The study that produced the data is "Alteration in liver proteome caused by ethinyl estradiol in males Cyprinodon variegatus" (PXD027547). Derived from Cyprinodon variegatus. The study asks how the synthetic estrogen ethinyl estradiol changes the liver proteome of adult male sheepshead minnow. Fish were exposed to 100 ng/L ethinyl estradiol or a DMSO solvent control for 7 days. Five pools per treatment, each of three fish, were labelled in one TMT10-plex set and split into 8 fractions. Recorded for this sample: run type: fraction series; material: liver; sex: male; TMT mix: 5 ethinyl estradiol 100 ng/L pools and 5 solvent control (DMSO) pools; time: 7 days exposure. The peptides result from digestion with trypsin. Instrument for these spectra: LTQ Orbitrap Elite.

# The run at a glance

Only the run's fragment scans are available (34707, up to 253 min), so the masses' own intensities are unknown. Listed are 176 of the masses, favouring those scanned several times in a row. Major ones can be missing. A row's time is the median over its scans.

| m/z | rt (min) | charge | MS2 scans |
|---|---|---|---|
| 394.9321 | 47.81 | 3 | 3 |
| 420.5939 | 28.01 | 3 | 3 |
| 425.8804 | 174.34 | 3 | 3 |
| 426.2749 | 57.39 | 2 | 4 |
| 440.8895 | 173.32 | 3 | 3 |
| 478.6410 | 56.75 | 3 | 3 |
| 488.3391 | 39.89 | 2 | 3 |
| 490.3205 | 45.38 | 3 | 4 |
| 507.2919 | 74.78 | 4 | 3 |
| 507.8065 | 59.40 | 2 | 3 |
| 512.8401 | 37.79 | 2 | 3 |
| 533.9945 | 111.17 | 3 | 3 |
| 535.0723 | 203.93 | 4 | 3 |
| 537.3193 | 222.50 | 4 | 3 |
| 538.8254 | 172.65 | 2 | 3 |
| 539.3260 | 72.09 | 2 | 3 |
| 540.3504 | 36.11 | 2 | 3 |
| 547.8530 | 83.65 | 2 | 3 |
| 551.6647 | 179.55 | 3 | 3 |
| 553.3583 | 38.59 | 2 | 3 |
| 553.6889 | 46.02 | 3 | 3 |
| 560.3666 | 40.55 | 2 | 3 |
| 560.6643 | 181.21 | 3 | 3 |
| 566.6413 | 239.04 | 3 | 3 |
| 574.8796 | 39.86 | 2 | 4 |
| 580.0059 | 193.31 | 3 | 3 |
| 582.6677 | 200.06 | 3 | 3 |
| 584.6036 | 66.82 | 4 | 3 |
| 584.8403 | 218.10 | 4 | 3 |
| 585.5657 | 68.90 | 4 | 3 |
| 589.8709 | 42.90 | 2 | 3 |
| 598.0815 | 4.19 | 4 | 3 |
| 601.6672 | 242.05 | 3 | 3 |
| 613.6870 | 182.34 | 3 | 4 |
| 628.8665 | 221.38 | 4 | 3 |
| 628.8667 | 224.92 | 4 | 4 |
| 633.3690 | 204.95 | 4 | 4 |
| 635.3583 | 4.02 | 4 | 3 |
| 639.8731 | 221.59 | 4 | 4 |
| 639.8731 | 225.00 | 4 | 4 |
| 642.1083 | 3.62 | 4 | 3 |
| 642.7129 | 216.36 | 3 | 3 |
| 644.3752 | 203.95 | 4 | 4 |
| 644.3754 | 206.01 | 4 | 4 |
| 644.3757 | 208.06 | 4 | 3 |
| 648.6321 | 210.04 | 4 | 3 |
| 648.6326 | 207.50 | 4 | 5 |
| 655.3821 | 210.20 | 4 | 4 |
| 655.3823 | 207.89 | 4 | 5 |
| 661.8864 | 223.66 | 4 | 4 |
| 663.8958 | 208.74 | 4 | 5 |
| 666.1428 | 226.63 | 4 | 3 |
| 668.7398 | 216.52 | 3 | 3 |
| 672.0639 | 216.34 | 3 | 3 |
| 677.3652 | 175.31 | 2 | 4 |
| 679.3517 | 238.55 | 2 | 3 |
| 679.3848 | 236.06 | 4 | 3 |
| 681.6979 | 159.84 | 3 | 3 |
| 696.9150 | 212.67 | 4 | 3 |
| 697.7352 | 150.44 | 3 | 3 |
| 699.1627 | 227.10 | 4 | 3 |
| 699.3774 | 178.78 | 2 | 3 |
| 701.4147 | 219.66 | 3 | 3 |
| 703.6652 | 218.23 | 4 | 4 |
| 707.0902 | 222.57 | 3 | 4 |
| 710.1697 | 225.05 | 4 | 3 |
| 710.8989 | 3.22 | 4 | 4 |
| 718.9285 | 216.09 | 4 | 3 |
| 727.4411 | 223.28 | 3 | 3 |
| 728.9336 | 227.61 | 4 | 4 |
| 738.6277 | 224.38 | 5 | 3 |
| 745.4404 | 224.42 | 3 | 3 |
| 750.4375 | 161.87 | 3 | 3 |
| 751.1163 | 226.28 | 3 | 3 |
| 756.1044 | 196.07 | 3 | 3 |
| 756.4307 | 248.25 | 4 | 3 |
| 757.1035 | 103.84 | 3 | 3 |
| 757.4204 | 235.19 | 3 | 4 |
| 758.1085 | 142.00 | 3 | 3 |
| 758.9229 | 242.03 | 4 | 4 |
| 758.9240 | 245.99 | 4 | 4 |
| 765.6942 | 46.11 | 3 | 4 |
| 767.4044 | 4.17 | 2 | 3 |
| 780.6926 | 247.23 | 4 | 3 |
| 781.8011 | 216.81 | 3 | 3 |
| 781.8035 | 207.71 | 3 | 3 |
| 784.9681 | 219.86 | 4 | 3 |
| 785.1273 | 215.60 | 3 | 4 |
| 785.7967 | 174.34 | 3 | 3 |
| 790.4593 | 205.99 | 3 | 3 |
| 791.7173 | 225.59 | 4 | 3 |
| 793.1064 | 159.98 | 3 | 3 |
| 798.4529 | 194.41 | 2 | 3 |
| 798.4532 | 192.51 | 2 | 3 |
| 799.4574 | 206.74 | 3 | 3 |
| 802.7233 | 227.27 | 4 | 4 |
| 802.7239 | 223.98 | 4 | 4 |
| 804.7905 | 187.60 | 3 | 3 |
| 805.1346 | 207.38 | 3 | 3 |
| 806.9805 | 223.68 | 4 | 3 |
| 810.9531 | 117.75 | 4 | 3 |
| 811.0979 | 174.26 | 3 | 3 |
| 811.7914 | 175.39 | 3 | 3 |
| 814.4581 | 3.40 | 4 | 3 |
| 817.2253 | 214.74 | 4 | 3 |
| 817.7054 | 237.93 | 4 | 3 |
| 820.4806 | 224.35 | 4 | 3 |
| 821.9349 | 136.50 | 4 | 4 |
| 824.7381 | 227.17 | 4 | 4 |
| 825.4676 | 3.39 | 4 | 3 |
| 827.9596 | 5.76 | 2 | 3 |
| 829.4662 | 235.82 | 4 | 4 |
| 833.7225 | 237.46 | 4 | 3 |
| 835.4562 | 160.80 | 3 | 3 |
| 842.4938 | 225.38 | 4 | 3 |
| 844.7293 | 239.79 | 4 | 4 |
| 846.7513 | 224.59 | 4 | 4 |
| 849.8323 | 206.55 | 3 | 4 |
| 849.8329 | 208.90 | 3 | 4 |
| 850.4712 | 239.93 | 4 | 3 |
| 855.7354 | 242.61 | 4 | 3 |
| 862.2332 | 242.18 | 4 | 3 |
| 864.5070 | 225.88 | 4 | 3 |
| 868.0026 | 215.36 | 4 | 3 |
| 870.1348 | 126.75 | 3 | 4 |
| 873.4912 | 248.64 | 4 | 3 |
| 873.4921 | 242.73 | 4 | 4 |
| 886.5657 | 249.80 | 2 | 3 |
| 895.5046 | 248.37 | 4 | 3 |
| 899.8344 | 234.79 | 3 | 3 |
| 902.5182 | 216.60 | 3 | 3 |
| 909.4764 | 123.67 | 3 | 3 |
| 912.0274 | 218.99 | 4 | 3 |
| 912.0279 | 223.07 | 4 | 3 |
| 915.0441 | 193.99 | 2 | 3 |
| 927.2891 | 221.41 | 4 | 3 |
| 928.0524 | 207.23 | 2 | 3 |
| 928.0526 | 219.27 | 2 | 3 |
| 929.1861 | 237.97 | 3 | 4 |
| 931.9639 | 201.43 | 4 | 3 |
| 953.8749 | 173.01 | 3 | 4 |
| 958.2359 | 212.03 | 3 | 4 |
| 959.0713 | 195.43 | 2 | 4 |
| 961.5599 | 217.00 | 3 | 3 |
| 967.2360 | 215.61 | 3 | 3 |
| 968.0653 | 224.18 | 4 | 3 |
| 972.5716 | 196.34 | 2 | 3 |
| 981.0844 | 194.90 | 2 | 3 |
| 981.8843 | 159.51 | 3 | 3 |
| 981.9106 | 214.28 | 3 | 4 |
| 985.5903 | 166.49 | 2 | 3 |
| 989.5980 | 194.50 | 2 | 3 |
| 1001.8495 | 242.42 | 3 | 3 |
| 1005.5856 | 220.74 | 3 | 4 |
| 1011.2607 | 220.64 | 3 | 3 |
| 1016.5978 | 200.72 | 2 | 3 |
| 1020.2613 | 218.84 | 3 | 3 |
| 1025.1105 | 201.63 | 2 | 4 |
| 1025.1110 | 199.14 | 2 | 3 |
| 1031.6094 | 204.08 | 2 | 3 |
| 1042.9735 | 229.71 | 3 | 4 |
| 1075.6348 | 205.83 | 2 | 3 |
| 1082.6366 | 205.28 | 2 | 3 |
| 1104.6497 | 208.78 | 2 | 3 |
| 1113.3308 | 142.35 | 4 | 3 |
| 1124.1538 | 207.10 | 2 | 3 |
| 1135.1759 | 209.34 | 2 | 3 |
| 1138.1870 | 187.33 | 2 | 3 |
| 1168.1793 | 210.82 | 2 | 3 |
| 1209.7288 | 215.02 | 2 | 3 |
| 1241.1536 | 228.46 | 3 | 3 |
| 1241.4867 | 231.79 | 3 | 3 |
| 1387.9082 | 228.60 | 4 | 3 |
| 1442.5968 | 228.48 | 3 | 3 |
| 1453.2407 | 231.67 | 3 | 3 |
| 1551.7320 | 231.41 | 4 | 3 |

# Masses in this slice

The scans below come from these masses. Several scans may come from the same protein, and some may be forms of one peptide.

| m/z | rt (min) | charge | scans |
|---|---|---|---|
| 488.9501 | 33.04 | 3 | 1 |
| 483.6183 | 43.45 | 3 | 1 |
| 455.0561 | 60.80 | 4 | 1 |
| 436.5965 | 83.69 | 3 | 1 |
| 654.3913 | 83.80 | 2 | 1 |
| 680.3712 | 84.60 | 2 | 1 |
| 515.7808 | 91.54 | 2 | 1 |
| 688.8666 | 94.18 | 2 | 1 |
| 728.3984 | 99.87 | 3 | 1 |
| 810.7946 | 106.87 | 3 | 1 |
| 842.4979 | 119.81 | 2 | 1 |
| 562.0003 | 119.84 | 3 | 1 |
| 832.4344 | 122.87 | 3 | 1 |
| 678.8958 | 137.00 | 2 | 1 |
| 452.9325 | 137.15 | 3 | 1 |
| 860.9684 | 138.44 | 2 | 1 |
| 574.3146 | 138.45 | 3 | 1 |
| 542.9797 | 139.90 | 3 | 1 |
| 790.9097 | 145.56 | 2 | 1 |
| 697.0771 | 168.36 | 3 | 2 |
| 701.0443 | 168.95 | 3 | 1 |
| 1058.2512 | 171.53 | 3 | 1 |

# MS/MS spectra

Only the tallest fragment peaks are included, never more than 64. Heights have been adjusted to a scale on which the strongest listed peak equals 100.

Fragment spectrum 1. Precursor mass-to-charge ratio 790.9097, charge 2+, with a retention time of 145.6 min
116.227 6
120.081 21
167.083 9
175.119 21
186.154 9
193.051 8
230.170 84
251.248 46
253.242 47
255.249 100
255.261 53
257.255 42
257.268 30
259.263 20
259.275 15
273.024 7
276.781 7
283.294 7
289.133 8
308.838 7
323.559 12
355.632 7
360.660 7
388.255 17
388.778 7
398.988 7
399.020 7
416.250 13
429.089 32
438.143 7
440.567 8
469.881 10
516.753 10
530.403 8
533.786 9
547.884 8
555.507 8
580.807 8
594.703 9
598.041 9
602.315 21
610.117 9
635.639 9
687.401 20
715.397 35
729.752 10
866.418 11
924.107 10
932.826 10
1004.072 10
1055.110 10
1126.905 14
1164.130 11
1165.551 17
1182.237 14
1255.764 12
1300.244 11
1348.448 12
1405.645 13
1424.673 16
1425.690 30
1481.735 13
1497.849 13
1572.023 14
Candidate: [+229.1629]-WEGLPSFTQMR (confidence 60%)
From: Carboxypeptidase (A0A3Q2EE52), if the peptide is right
Fragment annotation: 230.17 is tag ion, 715.40 is b(4), 175.12 is y(1), 120.08 is Imm-F, 602.32 is b(3), 687.40 is a(4), 388.26 is a(1), 416.25 is b(1), 866.42 is y(7), 289.13 is y(2)-NH3

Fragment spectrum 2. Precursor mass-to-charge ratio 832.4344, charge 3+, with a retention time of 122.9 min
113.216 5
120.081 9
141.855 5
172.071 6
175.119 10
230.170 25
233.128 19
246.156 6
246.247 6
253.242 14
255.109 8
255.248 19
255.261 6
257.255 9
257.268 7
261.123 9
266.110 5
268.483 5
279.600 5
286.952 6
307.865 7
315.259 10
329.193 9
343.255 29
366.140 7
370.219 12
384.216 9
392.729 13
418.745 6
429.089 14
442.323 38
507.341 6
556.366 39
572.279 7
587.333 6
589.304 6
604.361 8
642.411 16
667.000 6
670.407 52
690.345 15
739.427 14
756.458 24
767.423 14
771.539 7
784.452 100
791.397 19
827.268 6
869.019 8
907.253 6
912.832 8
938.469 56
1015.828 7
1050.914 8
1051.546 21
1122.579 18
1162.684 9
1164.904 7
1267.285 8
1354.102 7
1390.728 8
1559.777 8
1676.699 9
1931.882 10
Candidate: [+229.1629]-LVNNNPYGNGTAIFTTNGATAR (confidence 99%)
From: Methylmalonate-semialdehyde/malonate-semialdehyde dehydrogenase [acylating], mitochondrial (A0A3Q2EJU0)
Fragment annotation: 784.45 is b(5), 938.47 is y(9), 670.41 is b(4), 556.37 is b(3), 442.32 is b(2), 343.26 is b(1), 230.17 is tag ion, 756.46 is a(5), 1051.55 is y(10), 233.13 is internal PY-CO, 791.40 is y(8), 1122.58 is y(11), 642.41 is a(4), 690.35 is y(7), 767.42 is b(5)-NH3, 315.26 is a(1), 175.12 is y(1), 261.12 is internal PY, 120.08 is Imm-F, 329.19 is y(3)-H2O, 572.28 is y(6)-NH3, 589.30 is y(6), 246.16 is y(2), 172.07 is internal GN

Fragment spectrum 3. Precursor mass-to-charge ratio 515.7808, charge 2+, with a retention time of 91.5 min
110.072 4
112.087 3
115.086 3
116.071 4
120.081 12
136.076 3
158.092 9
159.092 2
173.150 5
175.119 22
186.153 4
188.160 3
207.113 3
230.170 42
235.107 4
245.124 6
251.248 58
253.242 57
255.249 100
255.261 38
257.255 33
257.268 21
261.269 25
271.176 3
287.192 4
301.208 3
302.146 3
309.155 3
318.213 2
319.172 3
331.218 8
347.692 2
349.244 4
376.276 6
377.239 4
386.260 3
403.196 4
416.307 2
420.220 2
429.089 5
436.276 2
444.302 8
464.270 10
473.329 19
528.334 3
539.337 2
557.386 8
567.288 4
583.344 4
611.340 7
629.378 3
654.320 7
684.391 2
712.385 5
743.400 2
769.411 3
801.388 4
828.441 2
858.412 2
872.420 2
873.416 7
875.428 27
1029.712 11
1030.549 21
Candidate: [+229.1629]-FSFTGSR (confidence 99%)
From: Methylmalonate-semialdehyde/malonate-semialdehyde dehydrogenase [acylating], mitochondrial (A0A3Q2EJU0)
Fragment annotation: 230.17 is tag ion, 175.12 is y(1), 1030.55 is precursor, 120.08 is Imm-F, 464.27 is b(2), 158.09 is y(1)-NH3, 654.32 is y(6), 611.34 is b(3), 245.12 is y(2)-NH3, 712.39 is b(4), 583.34 is a(3), 403.20 is y(4)-NH3, 567.29 is y(5), 377.24 is b(1), 349.24 is a(1), 112.09 is Imm-R-NH3, 769.41 is b(5), 319.17 is y(3), 302.15 is y(3)-NH3, 436.28 is a(2), 420.22 is y(4), 684.39 is a(4)

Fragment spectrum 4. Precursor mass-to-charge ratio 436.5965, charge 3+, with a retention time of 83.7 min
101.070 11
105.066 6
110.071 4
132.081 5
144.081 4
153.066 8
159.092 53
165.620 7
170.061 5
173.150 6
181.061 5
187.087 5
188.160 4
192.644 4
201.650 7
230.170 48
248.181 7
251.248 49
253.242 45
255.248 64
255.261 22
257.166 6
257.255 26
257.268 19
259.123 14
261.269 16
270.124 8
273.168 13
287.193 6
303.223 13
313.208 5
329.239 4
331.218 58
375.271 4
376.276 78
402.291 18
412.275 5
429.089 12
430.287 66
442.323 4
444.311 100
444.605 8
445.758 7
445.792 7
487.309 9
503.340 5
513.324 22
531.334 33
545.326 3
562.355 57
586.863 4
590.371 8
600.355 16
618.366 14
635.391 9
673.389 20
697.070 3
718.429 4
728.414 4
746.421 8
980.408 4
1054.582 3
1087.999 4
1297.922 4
Candidate: [+229.1629]-TVTSQWK[+229.1629] (confidence 99%)
From: Methylmalonate-semialdehyde/malonate-semialdehyde dehydrogenase [acylating], mitochondrial (A0A3Q2EJU0)
Fragment annotation: 376.28 is y(1), 430.29 is b(2), 331.22 is b(1), 562.36 is y(2), 159.09 is Imm-W, 230.17 is tag ion, 531.33 is b(3), 513.32 is b(3)-H2O, 673.39 is y(3)-NH3, 402.29 is a(2), 600.36 is b(4)-H2O, 618.37 is b(4), 303.22 is a(1), 273.17 is y(2)-NH3^2, 101.07 is Imm-Q, 746.42 is b(5), 590.37 is a(4), 503.34 is a(3), 412.28 is b(2)-H2O, 728.41 is b(5)-H2O, 718.43 is a(5), 545.33 is y(2)-NH3

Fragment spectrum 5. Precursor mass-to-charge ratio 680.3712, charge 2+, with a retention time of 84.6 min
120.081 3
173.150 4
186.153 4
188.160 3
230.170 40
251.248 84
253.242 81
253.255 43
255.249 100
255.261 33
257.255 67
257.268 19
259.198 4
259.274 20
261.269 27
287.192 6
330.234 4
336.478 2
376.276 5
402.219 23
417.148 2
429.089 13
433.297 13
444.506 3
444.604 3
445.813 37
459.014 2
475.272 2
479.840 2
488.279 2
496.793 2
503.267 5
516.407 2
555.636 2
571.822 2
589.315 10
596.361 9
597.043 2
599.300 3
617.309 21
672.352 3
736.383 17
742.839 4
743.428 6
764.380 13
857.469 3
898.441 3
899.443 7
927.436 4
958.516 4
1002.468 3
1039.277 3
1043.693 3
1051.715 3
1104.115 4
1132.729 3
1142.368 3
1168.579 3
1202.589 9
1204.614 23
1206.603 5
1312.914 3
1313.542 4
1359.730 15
Candidate: [+229.1629]-GDTNFYGK[+229.1629] (confidence 90%)
From: Methylmalonate-semialdehyde/malonate-semialdehyde dehydrogenase [acylating], mitochondrial (A0A3Q2EJU0)
Fragment annotation: 230.17 is tag ion, 402.22 is b(2), 617.31 is b(4), 736.38 is a(5), 1359.73 is precursor, 764.38 is b(5), 433.30 is y(2), 589.32 is a(4), 596.36 is y(3), 899.44 is a(6), 287.19 is b(1), 743.43 is y(4), 376.28 is y(1), 503.27 is b(3), 958.52 is y(6), 259.20 is a(1), 927.44 is b(6), 120.08 is Imm-F, 857.47 is y(5), 599.30 is b(4)-H2O, 475.27 is a(3)

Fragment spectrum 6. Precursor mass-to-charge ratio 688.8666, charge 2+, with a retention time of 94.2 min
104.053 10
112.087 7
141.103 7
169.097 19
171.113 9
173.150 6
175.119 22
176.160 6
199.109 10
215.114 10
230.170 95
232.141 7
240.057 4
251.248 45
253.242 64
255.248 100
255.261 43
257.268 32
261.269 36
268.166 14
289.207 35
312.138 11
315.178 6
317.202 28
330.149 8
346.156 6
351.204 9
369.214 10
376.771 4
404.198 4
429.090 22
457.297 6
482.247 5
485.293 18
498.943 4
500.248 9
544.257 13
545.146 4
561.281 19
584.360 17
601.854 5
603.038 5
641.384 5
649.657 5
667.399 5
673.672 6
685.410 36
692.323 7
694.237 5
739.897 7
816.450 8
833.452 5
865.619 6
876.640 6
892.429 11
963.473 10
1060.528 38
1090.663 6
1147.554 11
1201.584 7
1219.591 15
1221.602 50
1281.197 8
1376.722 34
Candidate: [+229.1629]-SPAVTMPTMGR (confidence 99%)
From: Methylmalonate-semialdehyde/malonate-semialdehyde dehydrogenase [acylating], mitochondrial (A0A3Q2EJU0)
Fragment annotation: 230.17 is tag ion, 1060.53 is y(10), 685.41 is b(5), 289.21 is a(1), 1376.72 is precursor, 317.20 is b(1), 175.12 is y(1), 561.28 is y(5), 485.29 is b(3), 584.36 is b(4), 268.17 is internal PAV, 544.26 is y(5)-NH3, 312.14 is internal TMP-H2O, 369.21 is internal PAVT, 104.05 is Imm-M, 963.47 is y(9), 215.11 is y(2)-NH3, 816.45 is b(6), 330.15 is internal TMP, 692.32 is y(6), 112.09 is Imm-R-NH3, 232.14 is y(2), 346.16 is y(3)-NH3, 457.30 is a(3), 667.40 is b(5)-H2O, 482.25 is y(9)^2

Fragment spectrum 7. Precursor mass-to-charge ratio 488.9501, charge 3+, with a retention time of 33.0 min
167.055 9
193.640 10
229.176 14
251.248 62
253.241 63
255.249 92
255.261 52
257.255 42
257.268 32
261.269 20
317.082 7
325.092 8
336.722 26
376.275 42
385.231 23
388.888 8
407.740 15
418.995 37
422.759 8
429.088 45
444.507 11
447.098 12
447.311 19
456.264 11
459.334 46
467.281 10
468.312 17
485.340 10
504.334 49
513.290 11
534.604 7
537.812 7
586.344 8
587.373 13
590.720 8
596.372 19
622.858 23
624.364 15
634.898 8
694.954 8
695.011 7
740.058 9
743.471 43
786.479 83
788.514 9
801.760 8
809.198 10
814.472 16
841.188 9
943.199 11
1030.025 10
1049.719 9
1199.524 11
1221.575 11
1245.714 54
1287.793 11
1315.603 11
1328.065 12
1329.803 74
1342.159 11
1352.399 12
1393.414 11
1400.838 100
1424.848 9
Candidate: [+229.1629]-RVQSNM[+15.9949]GAK[+229.1629] (confidence 90%)
From: Methylmalonate-semialdehyde/malonate-semialdehyde dehydrogenase [acylating], mitochondrial (A0A3Q2EJU0)
Fragment annotation: 786.48 is a(5), 504.33 is y(3), 376.28 is y(1), 596.37 is b(3)-NH3, 447.31 is y(2), 468.31 is b(2)-NH3, 814.47 is b(5), 407.74 is b(5)^2, 587.37 is y(4)-CH4SO, 485.34 is b(2), 193.64 is b(1)^2

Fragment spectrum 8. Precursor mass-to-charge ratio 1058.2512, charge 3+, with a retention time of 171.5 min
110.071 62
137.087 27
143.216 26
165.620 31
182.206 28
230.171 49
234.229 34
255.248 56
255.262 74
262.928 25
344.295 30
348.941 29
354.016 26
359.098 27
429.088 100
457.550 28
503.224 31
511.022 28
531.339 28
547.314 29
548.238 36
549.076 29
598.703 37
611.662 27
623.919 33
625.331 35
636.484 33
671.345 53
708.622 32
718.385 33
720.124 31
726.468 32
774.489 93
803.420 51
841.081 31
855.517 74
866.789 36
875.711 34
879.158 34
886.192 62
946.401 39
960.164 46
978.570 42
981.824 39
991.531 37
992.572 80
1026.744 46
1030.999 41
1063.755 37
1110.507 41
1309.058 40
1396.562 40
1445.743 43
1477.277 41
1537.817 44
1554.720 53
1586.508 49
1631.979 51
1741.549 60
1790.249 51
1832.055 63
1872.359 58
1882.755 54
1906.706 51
Candidate: [+229.1629]-GLQVVEHTC[+57.0215]SITSLMLGETLPSITK[+229.1629] (confidence 60%)
From: Methylmalonate-semialdehyde/malonate-semialdehyde dehydrogenase [acylating], mitochondrial (A0A3Q2EJU0), if the peptide is right
Fragment annotation: 774.49 is y(5), 992.57 is b(7), 855.52 is b(6), 110.07 is Imm-H, 230.17 is tag ion, 991.53 is b(16)-NH3^2, 718.39 is b(11)-H2O^2, 726.47 is b(5), 547.31 is b(8)^2

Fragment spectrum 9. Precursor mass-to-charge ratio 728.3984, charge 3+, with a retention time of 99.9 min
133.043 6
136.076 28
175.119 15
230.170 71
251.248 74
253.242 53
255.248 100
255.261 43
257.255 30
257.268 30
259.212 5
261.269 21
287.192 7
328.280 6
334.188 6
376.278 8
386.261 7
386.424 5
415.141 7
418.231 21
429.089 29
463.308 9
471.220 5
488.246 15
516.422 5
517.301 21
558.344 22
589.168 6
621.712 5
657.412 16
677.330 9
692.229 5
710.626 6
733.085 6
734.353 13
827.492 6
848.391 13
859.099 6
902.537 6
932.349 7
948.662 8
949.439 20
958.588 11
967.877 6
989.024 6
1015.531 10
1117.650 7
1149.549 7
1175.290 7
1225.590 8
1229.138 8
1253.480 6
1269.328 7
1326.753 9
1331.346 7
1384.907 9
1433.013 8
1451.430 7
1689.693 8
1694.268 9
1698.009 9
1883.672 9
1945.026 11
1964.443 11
Candidate: [+229.1629]-GMVC[+57.0215]GNTYLLK[+229.1629]PSER (confidence 99%)
From: Methylmalonate-semialdehyde/malonate-semialdehyde dehydrogenase [acylating], mitochondrial (A0A3Q2EJU0)
Fragment annotation: 230.17 is tag ion, 136.08 is Imm-Y, 418.23 is b(2), 517.30 is b(3), 949.44 is b(7), 175.12 is y(1), 488.25 is y(4), 734.35 is b(5), 848.39 is b(6), 958.59 is y(6), 677.33 is b(4), 1225.59 is b(9), 287.19 is b(1), 827.49 is y(5)-H2O, 133.04 is Imm-C(cam), 471.22 is y(4)-NH3

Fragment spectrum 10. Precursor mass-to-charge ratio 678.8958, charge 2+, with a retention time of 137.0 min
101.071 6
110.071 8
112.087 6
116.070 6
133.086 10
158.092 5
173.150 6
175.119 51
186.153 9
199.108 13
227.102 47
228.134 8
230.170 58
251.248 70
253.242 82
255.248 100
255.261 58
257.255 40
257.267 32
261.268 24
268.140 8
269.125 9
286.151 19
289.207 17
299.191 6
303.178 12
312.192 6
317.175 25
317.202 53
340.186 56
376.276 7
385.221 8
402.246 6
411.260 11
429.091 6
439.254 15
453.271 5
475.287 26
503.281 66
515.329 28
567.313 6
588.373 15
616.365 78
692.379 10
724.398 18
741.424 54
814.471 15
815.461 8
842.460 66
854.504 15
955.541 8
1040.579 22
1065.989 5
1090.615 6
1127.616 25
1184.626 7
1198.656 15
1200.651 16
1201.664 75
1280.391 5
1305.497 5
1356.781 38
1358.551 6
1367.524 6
Candidate: [+229.1629]-SWLPELVQR (confidence 99%)
From: Methylmalonate-semialdehyde/malonate-semialdehyde dehydrogenase [acylating], mitochondrial (A0A3Q2EJU0)
Fragment annotation: 616.37 is b(3), 503.28 is b(2), 842.46 is b(5), 230.17 is tag ion, 340.19 is internal LPE, 741.42 is y(6), 317.20 is b(1), 175.12 is y(1), 1356.78 is precursor, 515.33 is y(4), 475.29 is a(2), 1040.58 is y(8), 286.15 is y(2)-NH3, 724.40 is y(6)-NH3, 289.21 is a(1), 814.47 is a(5), 588.37 is a(3), 439.25 is internal PELV, 854.50 is y(7), 303.18 is y(2), 385.22 is y(3)-NH3, 955.54 is b(6), 567.31 is internal PELVQ, 101.07 is Imm-Q, 402.25 is y(3), 112.09 is Imm-R-NH3, 158.09 is y(1)-NH3, 453.27 is internal LPEL

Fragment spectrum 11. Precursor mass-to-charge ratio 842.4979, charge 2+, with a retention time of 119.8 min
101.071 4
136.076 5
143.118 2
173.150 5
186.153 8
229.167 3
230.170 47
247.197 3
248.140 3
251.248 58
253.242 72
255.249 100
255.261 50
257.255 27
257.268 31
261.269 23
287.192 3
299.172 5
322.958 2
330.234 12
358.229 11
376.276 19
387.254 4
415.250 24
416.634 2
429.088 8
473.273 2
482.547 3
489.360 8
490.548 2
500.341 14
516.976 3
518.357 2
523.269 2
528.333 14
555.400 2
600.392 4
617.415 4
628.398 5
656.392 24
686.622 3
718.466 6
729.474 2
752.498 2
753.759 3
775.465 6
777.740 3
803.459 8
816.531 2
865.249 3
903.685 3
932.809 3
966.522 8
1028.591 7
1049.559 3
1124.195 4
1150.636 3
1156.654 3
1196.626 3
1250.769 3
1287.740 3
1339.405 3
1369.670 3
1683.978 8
Candidate: [+229.1629]-QGIQFYTQIK[+229.1629] (confidence 99%)
From: Methylmalonate-semialdehyde/malonate-semialdehyde dehydrogenase [acylating], mitochondrial (A0A3Q2EJU0)
Fragment annotation: 230.17 is tag ion, 415.25 is b(2), 656.39 is b(4), 376.28 is y(1), 528.33 is b(3), 500.34 is a(3), 330.23 is a(1), 358.23 is b(1), 966.52 is b(6), 489.36 is y(2), 1683.98 is precursor, 803.46 is b(5), 1028.59 is y(6), 718.47 is y(4), 775.47 is a(5), 628.40 is a(4), 136.08 is Imm-Y, 299.17 is internal GIQ, 101.07 is Imm-Q, 600.39 is y(3)-NH3, 617.42 is y(3), 387.25 is a(2), 1156.65 is y(7), 1049.56 is b(7)-H2O

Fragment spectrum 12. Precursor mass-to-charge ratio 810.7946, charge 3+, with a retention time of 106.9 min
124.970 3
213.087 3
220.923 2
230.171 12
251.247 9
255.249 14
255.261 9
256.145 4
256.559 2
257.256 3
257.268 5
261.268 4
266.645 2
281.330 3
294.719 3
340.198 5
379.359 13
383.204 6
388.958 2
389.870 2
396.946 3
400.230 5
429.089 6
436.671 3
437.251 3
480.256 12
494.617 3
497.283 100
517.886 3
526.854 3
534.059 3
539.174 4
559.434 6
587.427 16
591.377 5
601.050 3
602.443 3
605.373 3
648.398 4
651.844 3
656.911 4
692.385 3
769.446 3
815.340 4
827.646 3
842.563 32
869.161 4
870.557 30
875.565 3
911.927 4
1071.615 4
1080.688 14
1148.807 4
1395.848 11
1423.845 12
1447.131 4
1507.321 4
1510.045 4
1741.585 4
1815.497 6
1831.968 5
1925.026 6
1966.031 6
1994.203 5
Candidate: [+229.1629]-K[+229.1629]PWPITGGQNLAPDPPQR (confidence 99%)
From: LLGL scribble cell polarity complex component 2 (A0A3Q2DP60)
Fragment annotation: 497.28 is y(4), 842.56 is a(3), 870.56 is b(3), 587.43 is b(1), 1080.69 is b(5), 230.17 is tag ion, 480.26 is y(4)-NH3, 1423.85 is b(9), 1395.85 is a(9), 559.43 is a(1), 383.20 is y(3)-NH3, 591.38 is b(6)^2, 400.23 is y(3), 648.40 is b(8)^2, 769.45 is b(10)^2, 213.09 is internal PD

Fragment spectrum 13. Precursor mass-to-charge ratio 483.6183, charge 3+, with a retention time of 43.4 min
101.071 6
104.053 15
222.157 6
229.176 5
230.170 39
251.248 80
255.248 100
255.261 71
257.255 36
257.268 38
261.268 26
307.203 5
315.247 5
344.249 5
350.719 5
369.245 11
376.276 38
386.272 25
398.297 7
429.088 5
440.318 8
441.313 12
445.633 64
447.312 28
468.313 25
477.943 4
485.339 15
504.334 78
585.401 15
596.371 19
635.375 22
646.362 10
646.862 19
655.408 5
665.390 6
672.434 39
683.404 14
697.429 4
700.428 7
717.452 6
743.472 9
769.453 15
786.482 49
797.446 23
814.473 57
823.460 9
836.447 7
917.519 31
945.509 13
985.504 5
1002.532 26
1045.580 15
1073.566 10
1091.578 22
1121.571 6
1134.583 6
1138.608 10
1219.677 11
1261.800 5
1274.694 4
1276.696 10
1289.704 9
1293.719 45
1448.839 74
Relative to scan 7, the neutral mass is about 16.00 Da lighter. The peaks in common include scan 7's b(2), b(5), y(1), y(2) and y(3).
Candidate: [+229.1629]-RVQSNMGAK[+229.1629] (confidence 99%)
From: Methylmalonate-semialdehyde/malonate-semialdehyde dehydrogenase [acylating], mitochondrial (A0A3Q2EJU0)
Fragment annotation: 504.33 is y(3), 1448.84 is precursor, 814.47 is b(5), 786.48 is a(5), 230.17 is tag ion, 672.43 is a(4), 376.28 is y(1), 917.52 is a(6), 447.31 is y(2), 1002.53 is b(7), 386.27 is b(1), 468.31 is b(2)-NH3, 797.45 is b(5)-NH3, 635.38 is y(4), 596.37 is b(3)-NH3, 1045.58 is a(8), 585.40 is a(3), 485.34 is b(2), 104.05 is Imm-M, 683.40 is b(4)-NH3, 945.51 is b(6), 1073.57 is b(8), 836.45 is y(6), 700.43 is b(4), 101.07 is Imm-Q, 307.20 is b(3)^2, 350.72 is b(4)^2, 985.50 is b(7)-NH3, 477.94 is precursor-NH3^3

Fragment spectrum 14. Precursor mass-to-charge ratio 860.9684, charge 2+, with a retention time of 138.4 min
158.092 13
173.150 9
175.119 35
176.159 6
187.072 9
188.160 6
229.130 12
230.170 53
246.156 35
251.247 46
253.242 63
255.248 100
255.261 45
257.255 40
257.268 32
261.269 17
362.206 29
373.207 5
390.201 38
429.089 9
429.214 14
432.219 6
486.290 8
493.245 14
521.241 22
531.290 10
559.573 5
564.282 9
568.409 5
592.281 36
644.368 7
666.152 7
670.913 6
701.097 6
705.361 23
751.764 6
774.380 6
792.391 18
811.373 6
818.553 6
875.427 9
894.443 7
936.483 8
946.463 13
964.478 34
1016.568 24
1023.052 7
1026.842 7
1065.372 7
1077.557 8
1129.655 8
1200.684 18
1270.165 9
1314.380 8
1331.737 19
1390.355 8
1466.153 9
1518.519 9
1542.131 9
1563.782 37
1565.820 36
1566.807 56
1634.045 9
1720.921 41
Candidate: [+229.1629]-C[+57.0215]MALSTAILVGEAR (confidence 99%)
From: Methylmalonate-semialdehyde/malonate-semialdehyde dehydrogenase [acylating], mitochondrial (A0A3Q2EJU0)
Fragment annotation: 230.17 is tag ion, 1720.92 is precursor, 390.20 is b(1), 592.28 is b(3), 246.16 is y(2), 175.12 is y(1), 964.48 is b(7), 362.21 is a(1), 1016.57 is y(10), 705.36 is b(4), 521.24 is b(2), 1331.74 is y(13), 792.39 is b(5), 1200.68 is y(12), 493.25 is a(2), 946.46 is b(7)-H2O, 158.09 is y(1)-NH3, 229.13 is y(2)-NH3, 531.29 is y(5), 875.43 is b(6)-H2O, 564.28 is a(3), 936.48 is a(7), 1129.66 is y(11), 1077.56 is b(8), 644.37 is y(6), 774.38 is b(5)-H2O, 432.22 is y(4), 373.21 is internal ALST

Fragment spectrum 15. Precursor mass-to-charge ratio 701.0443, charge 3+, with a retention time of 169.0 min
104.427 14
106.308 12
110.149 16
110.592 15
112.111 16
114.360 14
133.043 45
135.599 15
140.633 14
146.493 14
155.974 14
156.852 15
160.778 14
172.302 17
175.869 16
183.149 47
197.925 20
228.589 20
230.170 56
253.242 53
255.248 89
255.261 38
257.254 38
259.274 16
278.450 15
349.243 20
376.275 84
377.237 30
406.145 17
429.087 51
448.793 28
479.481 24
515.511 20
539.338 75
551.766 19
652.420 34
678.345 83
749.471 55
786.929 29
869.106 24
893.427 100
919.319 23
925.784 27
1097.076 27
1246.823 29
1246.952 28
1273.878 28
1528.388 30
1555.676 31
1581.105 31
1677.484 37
Candidate: [+229.1629]-FWDASGVC[+57.0215]LSPLYK[+229.1629] (confidence 99%)
From: LLGL scribble cell polarity complex component 2 (A0A3Q2DP60)
Fragment annotation: 893.43 is b(6), 376.28 is y(1), 678.35 is b(3), 539.34 is y(2), 230.17 is tag ion, 749.47 is y(4), 133.04 is Imm-C(cam), 652.42 is y(3), 377.24 is b(1), 349.24 is a(1)

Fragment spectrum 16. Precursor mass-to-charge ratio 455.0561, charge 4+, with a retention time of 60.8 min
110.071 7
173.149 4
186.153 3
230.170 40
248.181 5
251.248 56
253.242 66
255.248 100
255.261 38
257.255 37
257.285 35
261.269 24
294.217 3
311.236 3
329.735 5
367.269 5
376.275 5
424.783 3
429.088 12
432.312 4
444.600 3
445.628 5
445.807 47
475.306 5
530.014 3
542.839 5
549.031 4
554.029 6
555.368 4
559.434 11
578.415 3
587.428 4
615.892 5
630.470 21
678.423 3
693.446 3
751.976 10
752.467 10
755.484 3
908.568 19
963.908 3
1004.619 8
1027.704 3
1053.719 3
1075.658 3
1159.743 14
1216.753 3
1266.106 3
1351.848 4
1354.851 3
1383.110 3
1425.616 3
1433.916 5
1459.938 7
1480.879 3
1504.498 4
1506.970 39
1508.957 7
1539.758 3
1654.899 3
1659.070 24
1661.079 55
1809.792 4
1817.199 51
Candidate: [+229.1629]-K[+229.1629]APLTDK[+229.1629]K[+229.1629] (confidence 90%)
From: SERPINE1 mRNA binding protein 1a (A0A3Q2FRG1)
Fragment annotation: 1817.20 is precursor, 230.17 is tag ion, 630.47 is a(2), 1159.74 is y(6), 559.43 is a(1), 329.74 is b(2)^2, 367.27 is y(2)^2, 542.84 is b(6)^2, 475.31 is y(4)^2, 376.28 is y(1), 615.89 is y(7)^2, 587.43 is b(1), 424.78 is y(3)^2, 294.22 is b(1)^2

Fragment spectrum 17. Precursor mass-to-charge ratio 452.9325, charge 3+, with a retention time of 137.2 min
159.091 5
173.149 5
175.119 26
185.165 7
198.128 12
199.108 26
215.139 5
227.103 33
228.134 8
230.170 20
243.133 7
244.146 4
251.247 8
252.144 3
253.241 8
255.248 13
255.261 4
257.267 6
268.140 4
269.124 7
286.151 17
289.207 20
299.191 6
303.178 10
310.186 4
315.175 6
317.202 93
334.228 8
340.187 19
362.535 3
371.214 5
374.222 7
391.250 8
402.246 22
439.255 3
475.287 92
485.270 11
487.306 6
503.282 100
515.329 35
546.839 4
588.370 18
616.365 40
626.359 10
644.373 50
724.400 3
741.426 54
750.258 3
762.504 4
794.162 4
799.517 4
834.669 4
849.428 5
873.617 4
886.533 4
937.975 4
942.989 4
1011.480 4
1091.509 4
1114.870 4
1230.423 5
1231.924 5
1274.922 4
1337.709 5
Same neutral mass as scan 10, at another charge and at about the same time. The peaks in common include that scan's b(1), b(2), b(3), y(1), y(2), y(3), y(4) and y(6).
Candidate: [+229.1629]-SWLPELVQR (confidence 99%)
From: Methylmalonate-semialdehyde/malonate-semialdehyde dehydrogenase [acylating], mitochondrial (A0A3Q2EJU0)
Fragment annotation: 503.28 is b(2), 317.20 is b(1), 475.29 is a(2), 741.43 is y(6), 644.37 is y(5), 616.37 is b(3), 515.33 is y(4), 227.10 is internal PE, 175.12 is y(1), 199.11 is internal PE-CO, 402.25 is y(3), 230.17 is tag ion, 289.21 is a(1), 340.19 is internal LPE, 588.37 is a(3), 286.15 is y(2)-NH3, 485.27 is b(2)-H2O, 626.36 is y(5)-H2O, 303.18 is y(2), 228.13 is internal VQ, 243.13 is internal EL, 215.14 is internal EL-CO, 159.09 is Imm-W, 371.21 is y(6)^2, 724.40 is y(6)-NH3, 439.26 is internal PELV

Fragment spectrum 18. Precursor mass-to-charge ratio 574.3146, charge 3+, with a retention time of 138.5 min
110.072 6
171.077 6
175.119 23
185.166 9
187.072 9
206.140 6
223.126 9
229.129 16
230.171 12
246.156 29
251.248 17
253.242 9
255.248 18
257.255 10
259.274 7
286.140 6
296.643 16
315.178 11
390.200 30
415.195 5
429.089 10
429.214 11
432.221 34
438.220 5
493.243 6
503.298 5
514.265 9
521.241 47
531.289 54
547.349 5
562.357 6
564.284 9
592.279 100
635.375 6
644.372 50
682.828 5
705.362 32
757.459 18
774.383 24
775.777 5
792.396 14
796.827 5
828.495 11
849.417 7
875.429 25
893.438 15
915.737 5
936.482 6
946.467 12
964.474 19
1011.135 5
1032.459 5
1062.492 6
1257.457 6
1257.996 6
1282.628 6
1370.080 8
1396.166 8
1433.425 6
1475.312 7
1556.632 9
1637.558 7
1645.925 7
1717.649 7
The same neutral mass as scan 14, at another charge and at about the same time. The peaks in common include scan 14's b(4), b(5), b(7), y(1), y(2), y(4), y(5) and y(6).
Candidate: [+229.1629]-C[+57.0215]MALSTAILVGEAR (confidence 99%)
From: Methylmalonate-semialdehyde/malonate-semialdehyde dehydrogenase [acylating], mitochondrial (A0A3Q2EJU0)
Fragment annotation: 592.28 is b(3), 531.29 is y(5), 644.37 is y(6), 521.24 is b(2), 432.22 is y(4), 705.36 is b(4), 390.20 is b(1), 246.16 is y(2), 875.43 is b(6)-H2O, 774.38 is b(5)-H2O, 175.12 is y(1), 964.47 is b(7), 757.46 is y(7), 229.13 is y(2)-NH3, 893.44 is b(6), 792.40 is b(5), 230.17 is tag ion, 946.47 is b(7)-H2O, 828.50 is y(8), 187.07 is internal GE, 514.27 is y(5)-NH3, 564.28 is a(3), 493.24 is a(2), 286.14 is internal VGE, 936.48 is a(7), 415.20 is y(4)-NH3

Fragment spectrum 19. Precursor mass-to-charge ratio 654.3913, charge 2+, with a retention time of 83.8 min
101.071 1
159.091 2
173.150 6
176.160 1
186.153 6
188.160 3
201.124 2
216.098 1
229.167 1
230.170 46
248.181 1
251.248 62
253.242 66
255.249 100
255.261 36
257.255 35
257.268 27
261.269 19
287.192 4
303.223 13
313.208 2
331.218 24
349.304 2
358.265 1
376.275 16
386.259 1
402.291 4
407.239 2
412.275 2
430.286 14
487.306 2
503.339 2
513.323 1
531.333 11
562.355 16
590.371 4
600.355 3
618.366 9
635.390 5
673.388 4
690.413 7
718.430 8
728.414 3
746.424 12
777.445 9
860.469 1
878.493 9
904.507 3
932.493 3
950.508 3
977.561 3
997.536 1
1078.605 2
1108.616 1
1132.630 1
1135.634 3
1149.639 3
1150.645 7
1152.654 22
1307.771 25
The same neutral mass as scan 4, at another charge and at about the same time. Shared peaks include scan 4's b(1), b(2), b(3), b(4), b(5), y(1) and y(2).
Candidate: [+229.1629]-TVTSQWK[+229.1629] (confidence 99%)
From: Methylmalonate-semialdehyde/malonate-semialdehyde dehydrogenase [acylating], mitochondrial (A0A3Q2EJU0)
Fragment annotation: 230.17 is tag ion, 1307.77 is precursor, 331.22 is b(1), 562.36 is y(2), 376.28 is y(1), 430.29 is b(2), 303.22 is a(1), 746.42 is b(5), 531.33 is b(3), 618.37 is b(4), 878.49 is y(5), 777.45 is y(4), 718.43 is a(5), 690.41 is y(3), 402.29 is a(2), 590.37 is a(4), 673.39 is y(3)-NH3, 977.56 is y(6), 728.41 is b(5)-H2O, 600.36 is b(4)-H2O, 159.09 is Imm-W, 503.34 is a(3), 412.28 is b(2)-H2O, 513.32 is b(3)-H2O, 101.07 is Imm-Q, 358.27 is y(1)-H2O

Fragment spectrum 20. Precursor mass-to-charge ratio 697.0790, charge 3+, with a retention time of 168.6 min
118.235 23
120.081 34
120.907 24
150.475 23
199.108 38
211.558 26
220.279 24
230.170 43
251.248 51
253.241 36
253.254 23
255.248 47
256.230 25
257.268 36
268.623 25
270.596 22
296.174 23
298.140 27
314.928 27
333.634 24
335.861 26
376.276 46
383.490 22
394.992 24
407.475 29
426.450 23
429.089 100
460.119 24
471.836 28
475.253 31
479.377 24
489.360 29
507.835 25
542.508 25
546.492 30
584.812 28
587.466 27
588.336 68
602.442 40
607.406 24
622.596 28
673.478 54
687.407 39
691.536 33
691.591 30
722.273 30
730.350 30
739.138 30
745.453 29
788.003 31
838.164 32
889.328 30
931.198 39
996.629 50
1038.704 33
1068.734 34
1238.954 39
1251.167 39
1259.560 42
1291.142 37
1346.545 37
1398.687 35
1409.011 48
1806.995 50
Candidate: [+229.1629]-GMGLVSTAFPPEALLK[+229.1629] (confidence 99%)
From: Amidophosphoribosyltransferase (A0A3Q2FSJ9)
Fragment annotation: 588.34 is b(4), 673.48 is y(4), 996.63 is y(7), 376.28 is y(1), 230.17 is tag ion, 602.44 is y(3), 687.41 is b(5), 120.08 is Imm-F, 475.25 is b(3), 489.36 is y(2)

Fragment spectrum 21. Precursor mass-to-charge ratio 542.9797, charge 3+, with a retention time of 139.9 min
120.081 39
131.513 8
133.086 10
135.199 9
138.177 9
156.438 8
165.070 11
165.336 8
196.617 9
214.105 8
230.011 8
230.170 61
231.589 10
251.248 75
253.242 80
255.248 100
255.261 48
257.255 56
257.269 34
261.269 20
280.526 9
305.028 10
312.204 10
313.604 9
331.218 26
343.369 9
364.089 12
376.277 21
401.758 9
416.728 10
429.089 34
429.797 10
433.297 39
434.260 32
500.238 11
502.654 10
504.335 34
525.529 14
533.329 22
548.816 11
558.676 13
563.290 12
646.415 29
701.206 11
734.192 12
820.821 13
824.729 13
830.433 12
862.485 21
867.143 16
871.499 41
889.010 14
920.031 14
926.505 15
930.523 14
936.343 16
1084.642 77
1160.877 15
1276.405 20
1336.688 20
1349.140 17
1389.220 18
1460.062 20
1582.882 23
Candidate: [+229.1629]-FGVLTDNFAGK[+229.1629] (confidence 95%)
From: Amidophosphoribosyltransferase (A0A3Q2FSJ9)
Fragment annotation: 230.17 is tag ion, 433.30 is y(2), 120.08 is Imm-F, 504.34 is y(3), 434.26 is b(2), 646.42 is b(4), 533.33 is b(3), 376.28 is y(1), 862.49 is b(6)

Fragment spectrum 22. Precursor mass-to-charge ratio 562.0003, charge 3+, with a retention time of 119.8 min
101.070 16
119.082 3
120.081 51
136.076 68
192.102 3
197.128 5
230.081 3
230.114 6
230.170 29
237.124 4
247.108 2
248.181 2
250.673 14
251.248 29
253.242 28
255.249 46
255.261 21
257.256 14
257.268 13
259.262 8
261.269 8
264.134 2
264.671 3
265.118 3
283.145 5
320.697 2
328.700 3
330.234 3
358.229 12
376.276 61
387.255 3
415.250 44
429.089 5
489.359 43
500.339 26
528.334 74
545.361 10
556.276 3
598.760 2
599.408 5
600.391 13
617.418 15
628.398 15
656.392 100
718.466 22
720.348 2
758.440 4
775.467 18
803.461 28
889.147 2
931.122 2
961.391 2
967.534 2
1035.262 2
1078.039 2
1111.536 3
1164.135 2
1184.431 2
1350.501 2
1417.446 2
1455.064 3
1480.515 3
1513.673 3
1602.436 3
The same neutral mass as scan 11, at another charge and at about the same time. Recurring here: that scan's b(2), b(3), b(4), b(5), y(1), y(2), y(3) and y(4).
Candidate: [+229.1629]-QGIQFYTQIK[+229.1629] (confidence 99%)
From: Methylmalonate-semialdehyde/malonate-semialdehyde dehydrogenase [acylating], mitochondrial (A0A3Q2EJU0)
Fragment annotation: 656.39 is b(4), 528.33 is b(3), 136.08 is Imm-Y, 376.28 is y(1), 120.08 is Imm-F, 415.25 is b(2), 489.36 is y(2), 230.17 is tag ion, 803.46 is b(5), 500.34 is a(3), 718.47 is y(4), 775.47 is a(5), 101.07 is Imm-Q, 628.40 is a(4), 617.42 is y(3), 600.39 is y(3)-NH3, 358.23 is b(1), 230.11 is internal TQ, 599.41 is y(3)-H2O, 237.12 is internal YT-CO, 330.23 is a(1), 265.12 is internal YT, 387.26 is a(2), 247.11 is internal YT-H2O

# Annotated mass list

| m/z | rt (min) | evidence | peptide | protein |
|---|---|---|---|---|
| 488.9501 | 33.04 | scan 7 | [+229.1629]-RVQSNM[+15.9949]GAK[+229.1629] | Methylmalonate-semialdehyde/malonate-semialdehyde dehydrogenase [acylating], mitochondrial (A0A3Q2EJU0) |
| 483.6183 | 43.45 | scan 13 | [+229.1629]-RVQSNMGAK[+229.1629] | Methylmalonate-semialdehyde/malonate-semialdehyde dehydrogenase [acylating], mitochondrial (A0A3Q2EJU0) |
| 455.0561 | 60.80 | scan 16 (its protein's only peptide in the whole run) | [+229.1629]-K[+229.1629]APLTDK[+229.1629]K[+229.1629] | SERPINE1 mRNA binding protein 1a (A0A3Q2FRG1) (rests on one peptide) |
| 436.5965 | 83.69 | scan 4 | [+229.1629]-TVTSQWK[+229.1629] | Methylmalonate-semialdehyde/malonate-semialdehyde dehydrogenase [acylating], mitochondrial (A0A3Q2EJU0) |
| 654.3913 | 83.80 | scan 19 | [+229.1629]-TVTSQWK[+229.1629] | Methylmalonate-semialdehyde/malonate-semialdehyde dehydrogenase [acylating], mitochondrial (A0A3Q2EJU0) |
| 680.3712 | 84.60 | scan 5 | [+229.1629]-GDTNFYGK[+229.1629] | Methylmalonate-semialdehyde/malonate-semialdehyde dehydrogenase [acylating], mitochondrial (A0A3Q2EJU0) |
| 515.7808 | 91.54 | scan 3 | [+229.1629]-FSFTGSR | Methylmalonate-semialdehyde/malonate-semialdehyde dehydrogenase [acylating], mitochondrial (A0A3Q2EJU0) |
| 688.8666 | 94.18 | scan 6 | [+229.1629]-SPAVTMPTMGR | Methylmalonate-semialdehyde/malonate-semialdehyde dehydrogenase [acylating], mitochondrial (A0A3Q2EJU0) |
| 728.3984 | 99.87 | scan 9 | [+229.1629]-GMVC[+57.0215]GNTYLLK[+229.1629]PSER | Methylmalonate-semialdehyde/malonate-semialdehyde dehydrogenase [acylating], mitochondrial (A0A3Q2EJU0) |
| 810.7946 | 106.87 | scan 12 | [+229.1629]-K[+229.1629]PWPITGGQNLAPDPPQR | LLGL scribble cell polarity complex component 2 (A0A3Q2DP60) |
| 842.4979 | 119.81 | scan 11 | [+229.1629]-QGIQFYTQIK[+229.1629] | Methylmalonate-semialdehyde/malonate-semialdehyde dehydrogenase [acylating], mitochondrial (A0A3Q2EJU0) |
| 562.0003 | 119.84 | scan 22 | [+229.1629]-QGIQFYTQIK[+229.1629] | Methylmalonate-semialdehyde/malonate-semialdehyde dehydrogenase [acylating], mitochondrial (A0A3Q2EJU0) |
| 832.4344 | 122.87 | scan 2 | [+229.1629]-LVNNNPYGNGTAIFTTNGATAR | Methylmalonate-semialdehyde/malonate-semialdehyde dehydrogenase [acylating], mitochondrial (A0A3Q2EJU0) |
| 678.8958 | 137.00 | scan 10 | [+229.1629]-SWLPELVQR | Methylmalonate-semialdehyde/malonate-semialdehyde dehydrogenase [acylating], mitochondrial (A0A3Q2EJU0) |
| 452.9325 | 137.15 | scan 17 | [+229.1629]-SWLPELVQR | Methylmalonate-semialdehyde/malonate-semialdehyde dehydrogenase [acylating], mitochondrial (A0A3Q2EJU0) |
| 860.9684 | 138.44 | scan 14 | [+229.1629]-C[+57.0215]MALSTAILVGEAR | Methylmalonate-semialdehyde/malonate-semialdehyde dehydrogenase [acylating], mitochondrial (A0A3Q2EJU0) |
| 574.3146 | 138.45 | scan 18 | [+229.1629]-C[+57.0215]MALSTAILVGEAR | Methylmalonate-semialdehyde/malonate-semialdehyde dehydrogenase [acylating], mitochondrial (A0A3Q2EJU0) |
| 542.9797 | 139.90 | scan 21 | [+229.1629]-FGVLTDNFAGK[+229.1629] | Amidophosphoribosyltransferase (A0A3Q2FSJ9) |
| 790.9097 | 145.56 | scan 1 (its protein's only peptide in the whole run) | [+229.1629]-WEGLPSFTQMR (uncertain) | Carboxypeptidase (A0A3Q2EE52), if the peptide is right (rests on one peptide) |
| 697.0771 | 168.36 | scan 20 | [+229.1629]-GMGLVSTAFPPEALLK[+229.1629] | Amidophosphoribosyltransferase (A0A3Q2FSJ9) |
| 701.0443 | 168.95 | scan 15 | [+229.1629]-FWDASGVC[+57.0215]LSPLYK[+229.1629] | LLGL scribble cell polarity complex component 2 (A0A3Q2DP60) |
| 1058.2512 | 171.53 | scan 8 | [+229.1629]-GLQVVEHTC[+57.0215]SITSLMLGETLPSITK[+229.1629] (uncertain) | Methylmalonate-semialdehyde/malonate-semialdehyde dehydrogenase [acylating], mitochondrial (A0A3Q2EJU0), if the peptide is right |

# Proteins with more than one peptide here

- Scans 2, 3, 4, 5, 6, 7, 9, 10, 11, 13, 14, 17, 18, 19 and 22: 10 peptides of Methylmalonate-semialdehyde/malonate-semialdehyde dehydrogenase [acylating], mitochondrial (A0A3Q2EJU0). These scans cover residues 190-204, 270-278, 308-330, 428-449, 473-479, 484-508 and 516-526 of its 526 residues. Scan 8 may belong here too.
- Scans 12 and 15: 2 peptides of LLGL scribble cell polarity complex component 2 (A0A3Q2DP60). These scans cover residues 333-350 and 364-377 of its 881 residues.
- Scans 20 and 21: 2 peptides of Amidophosphoribosyltransferase (A0A3Q2FSJ9). These scans cover residues 66-81 and 373-383 of its 527 residues.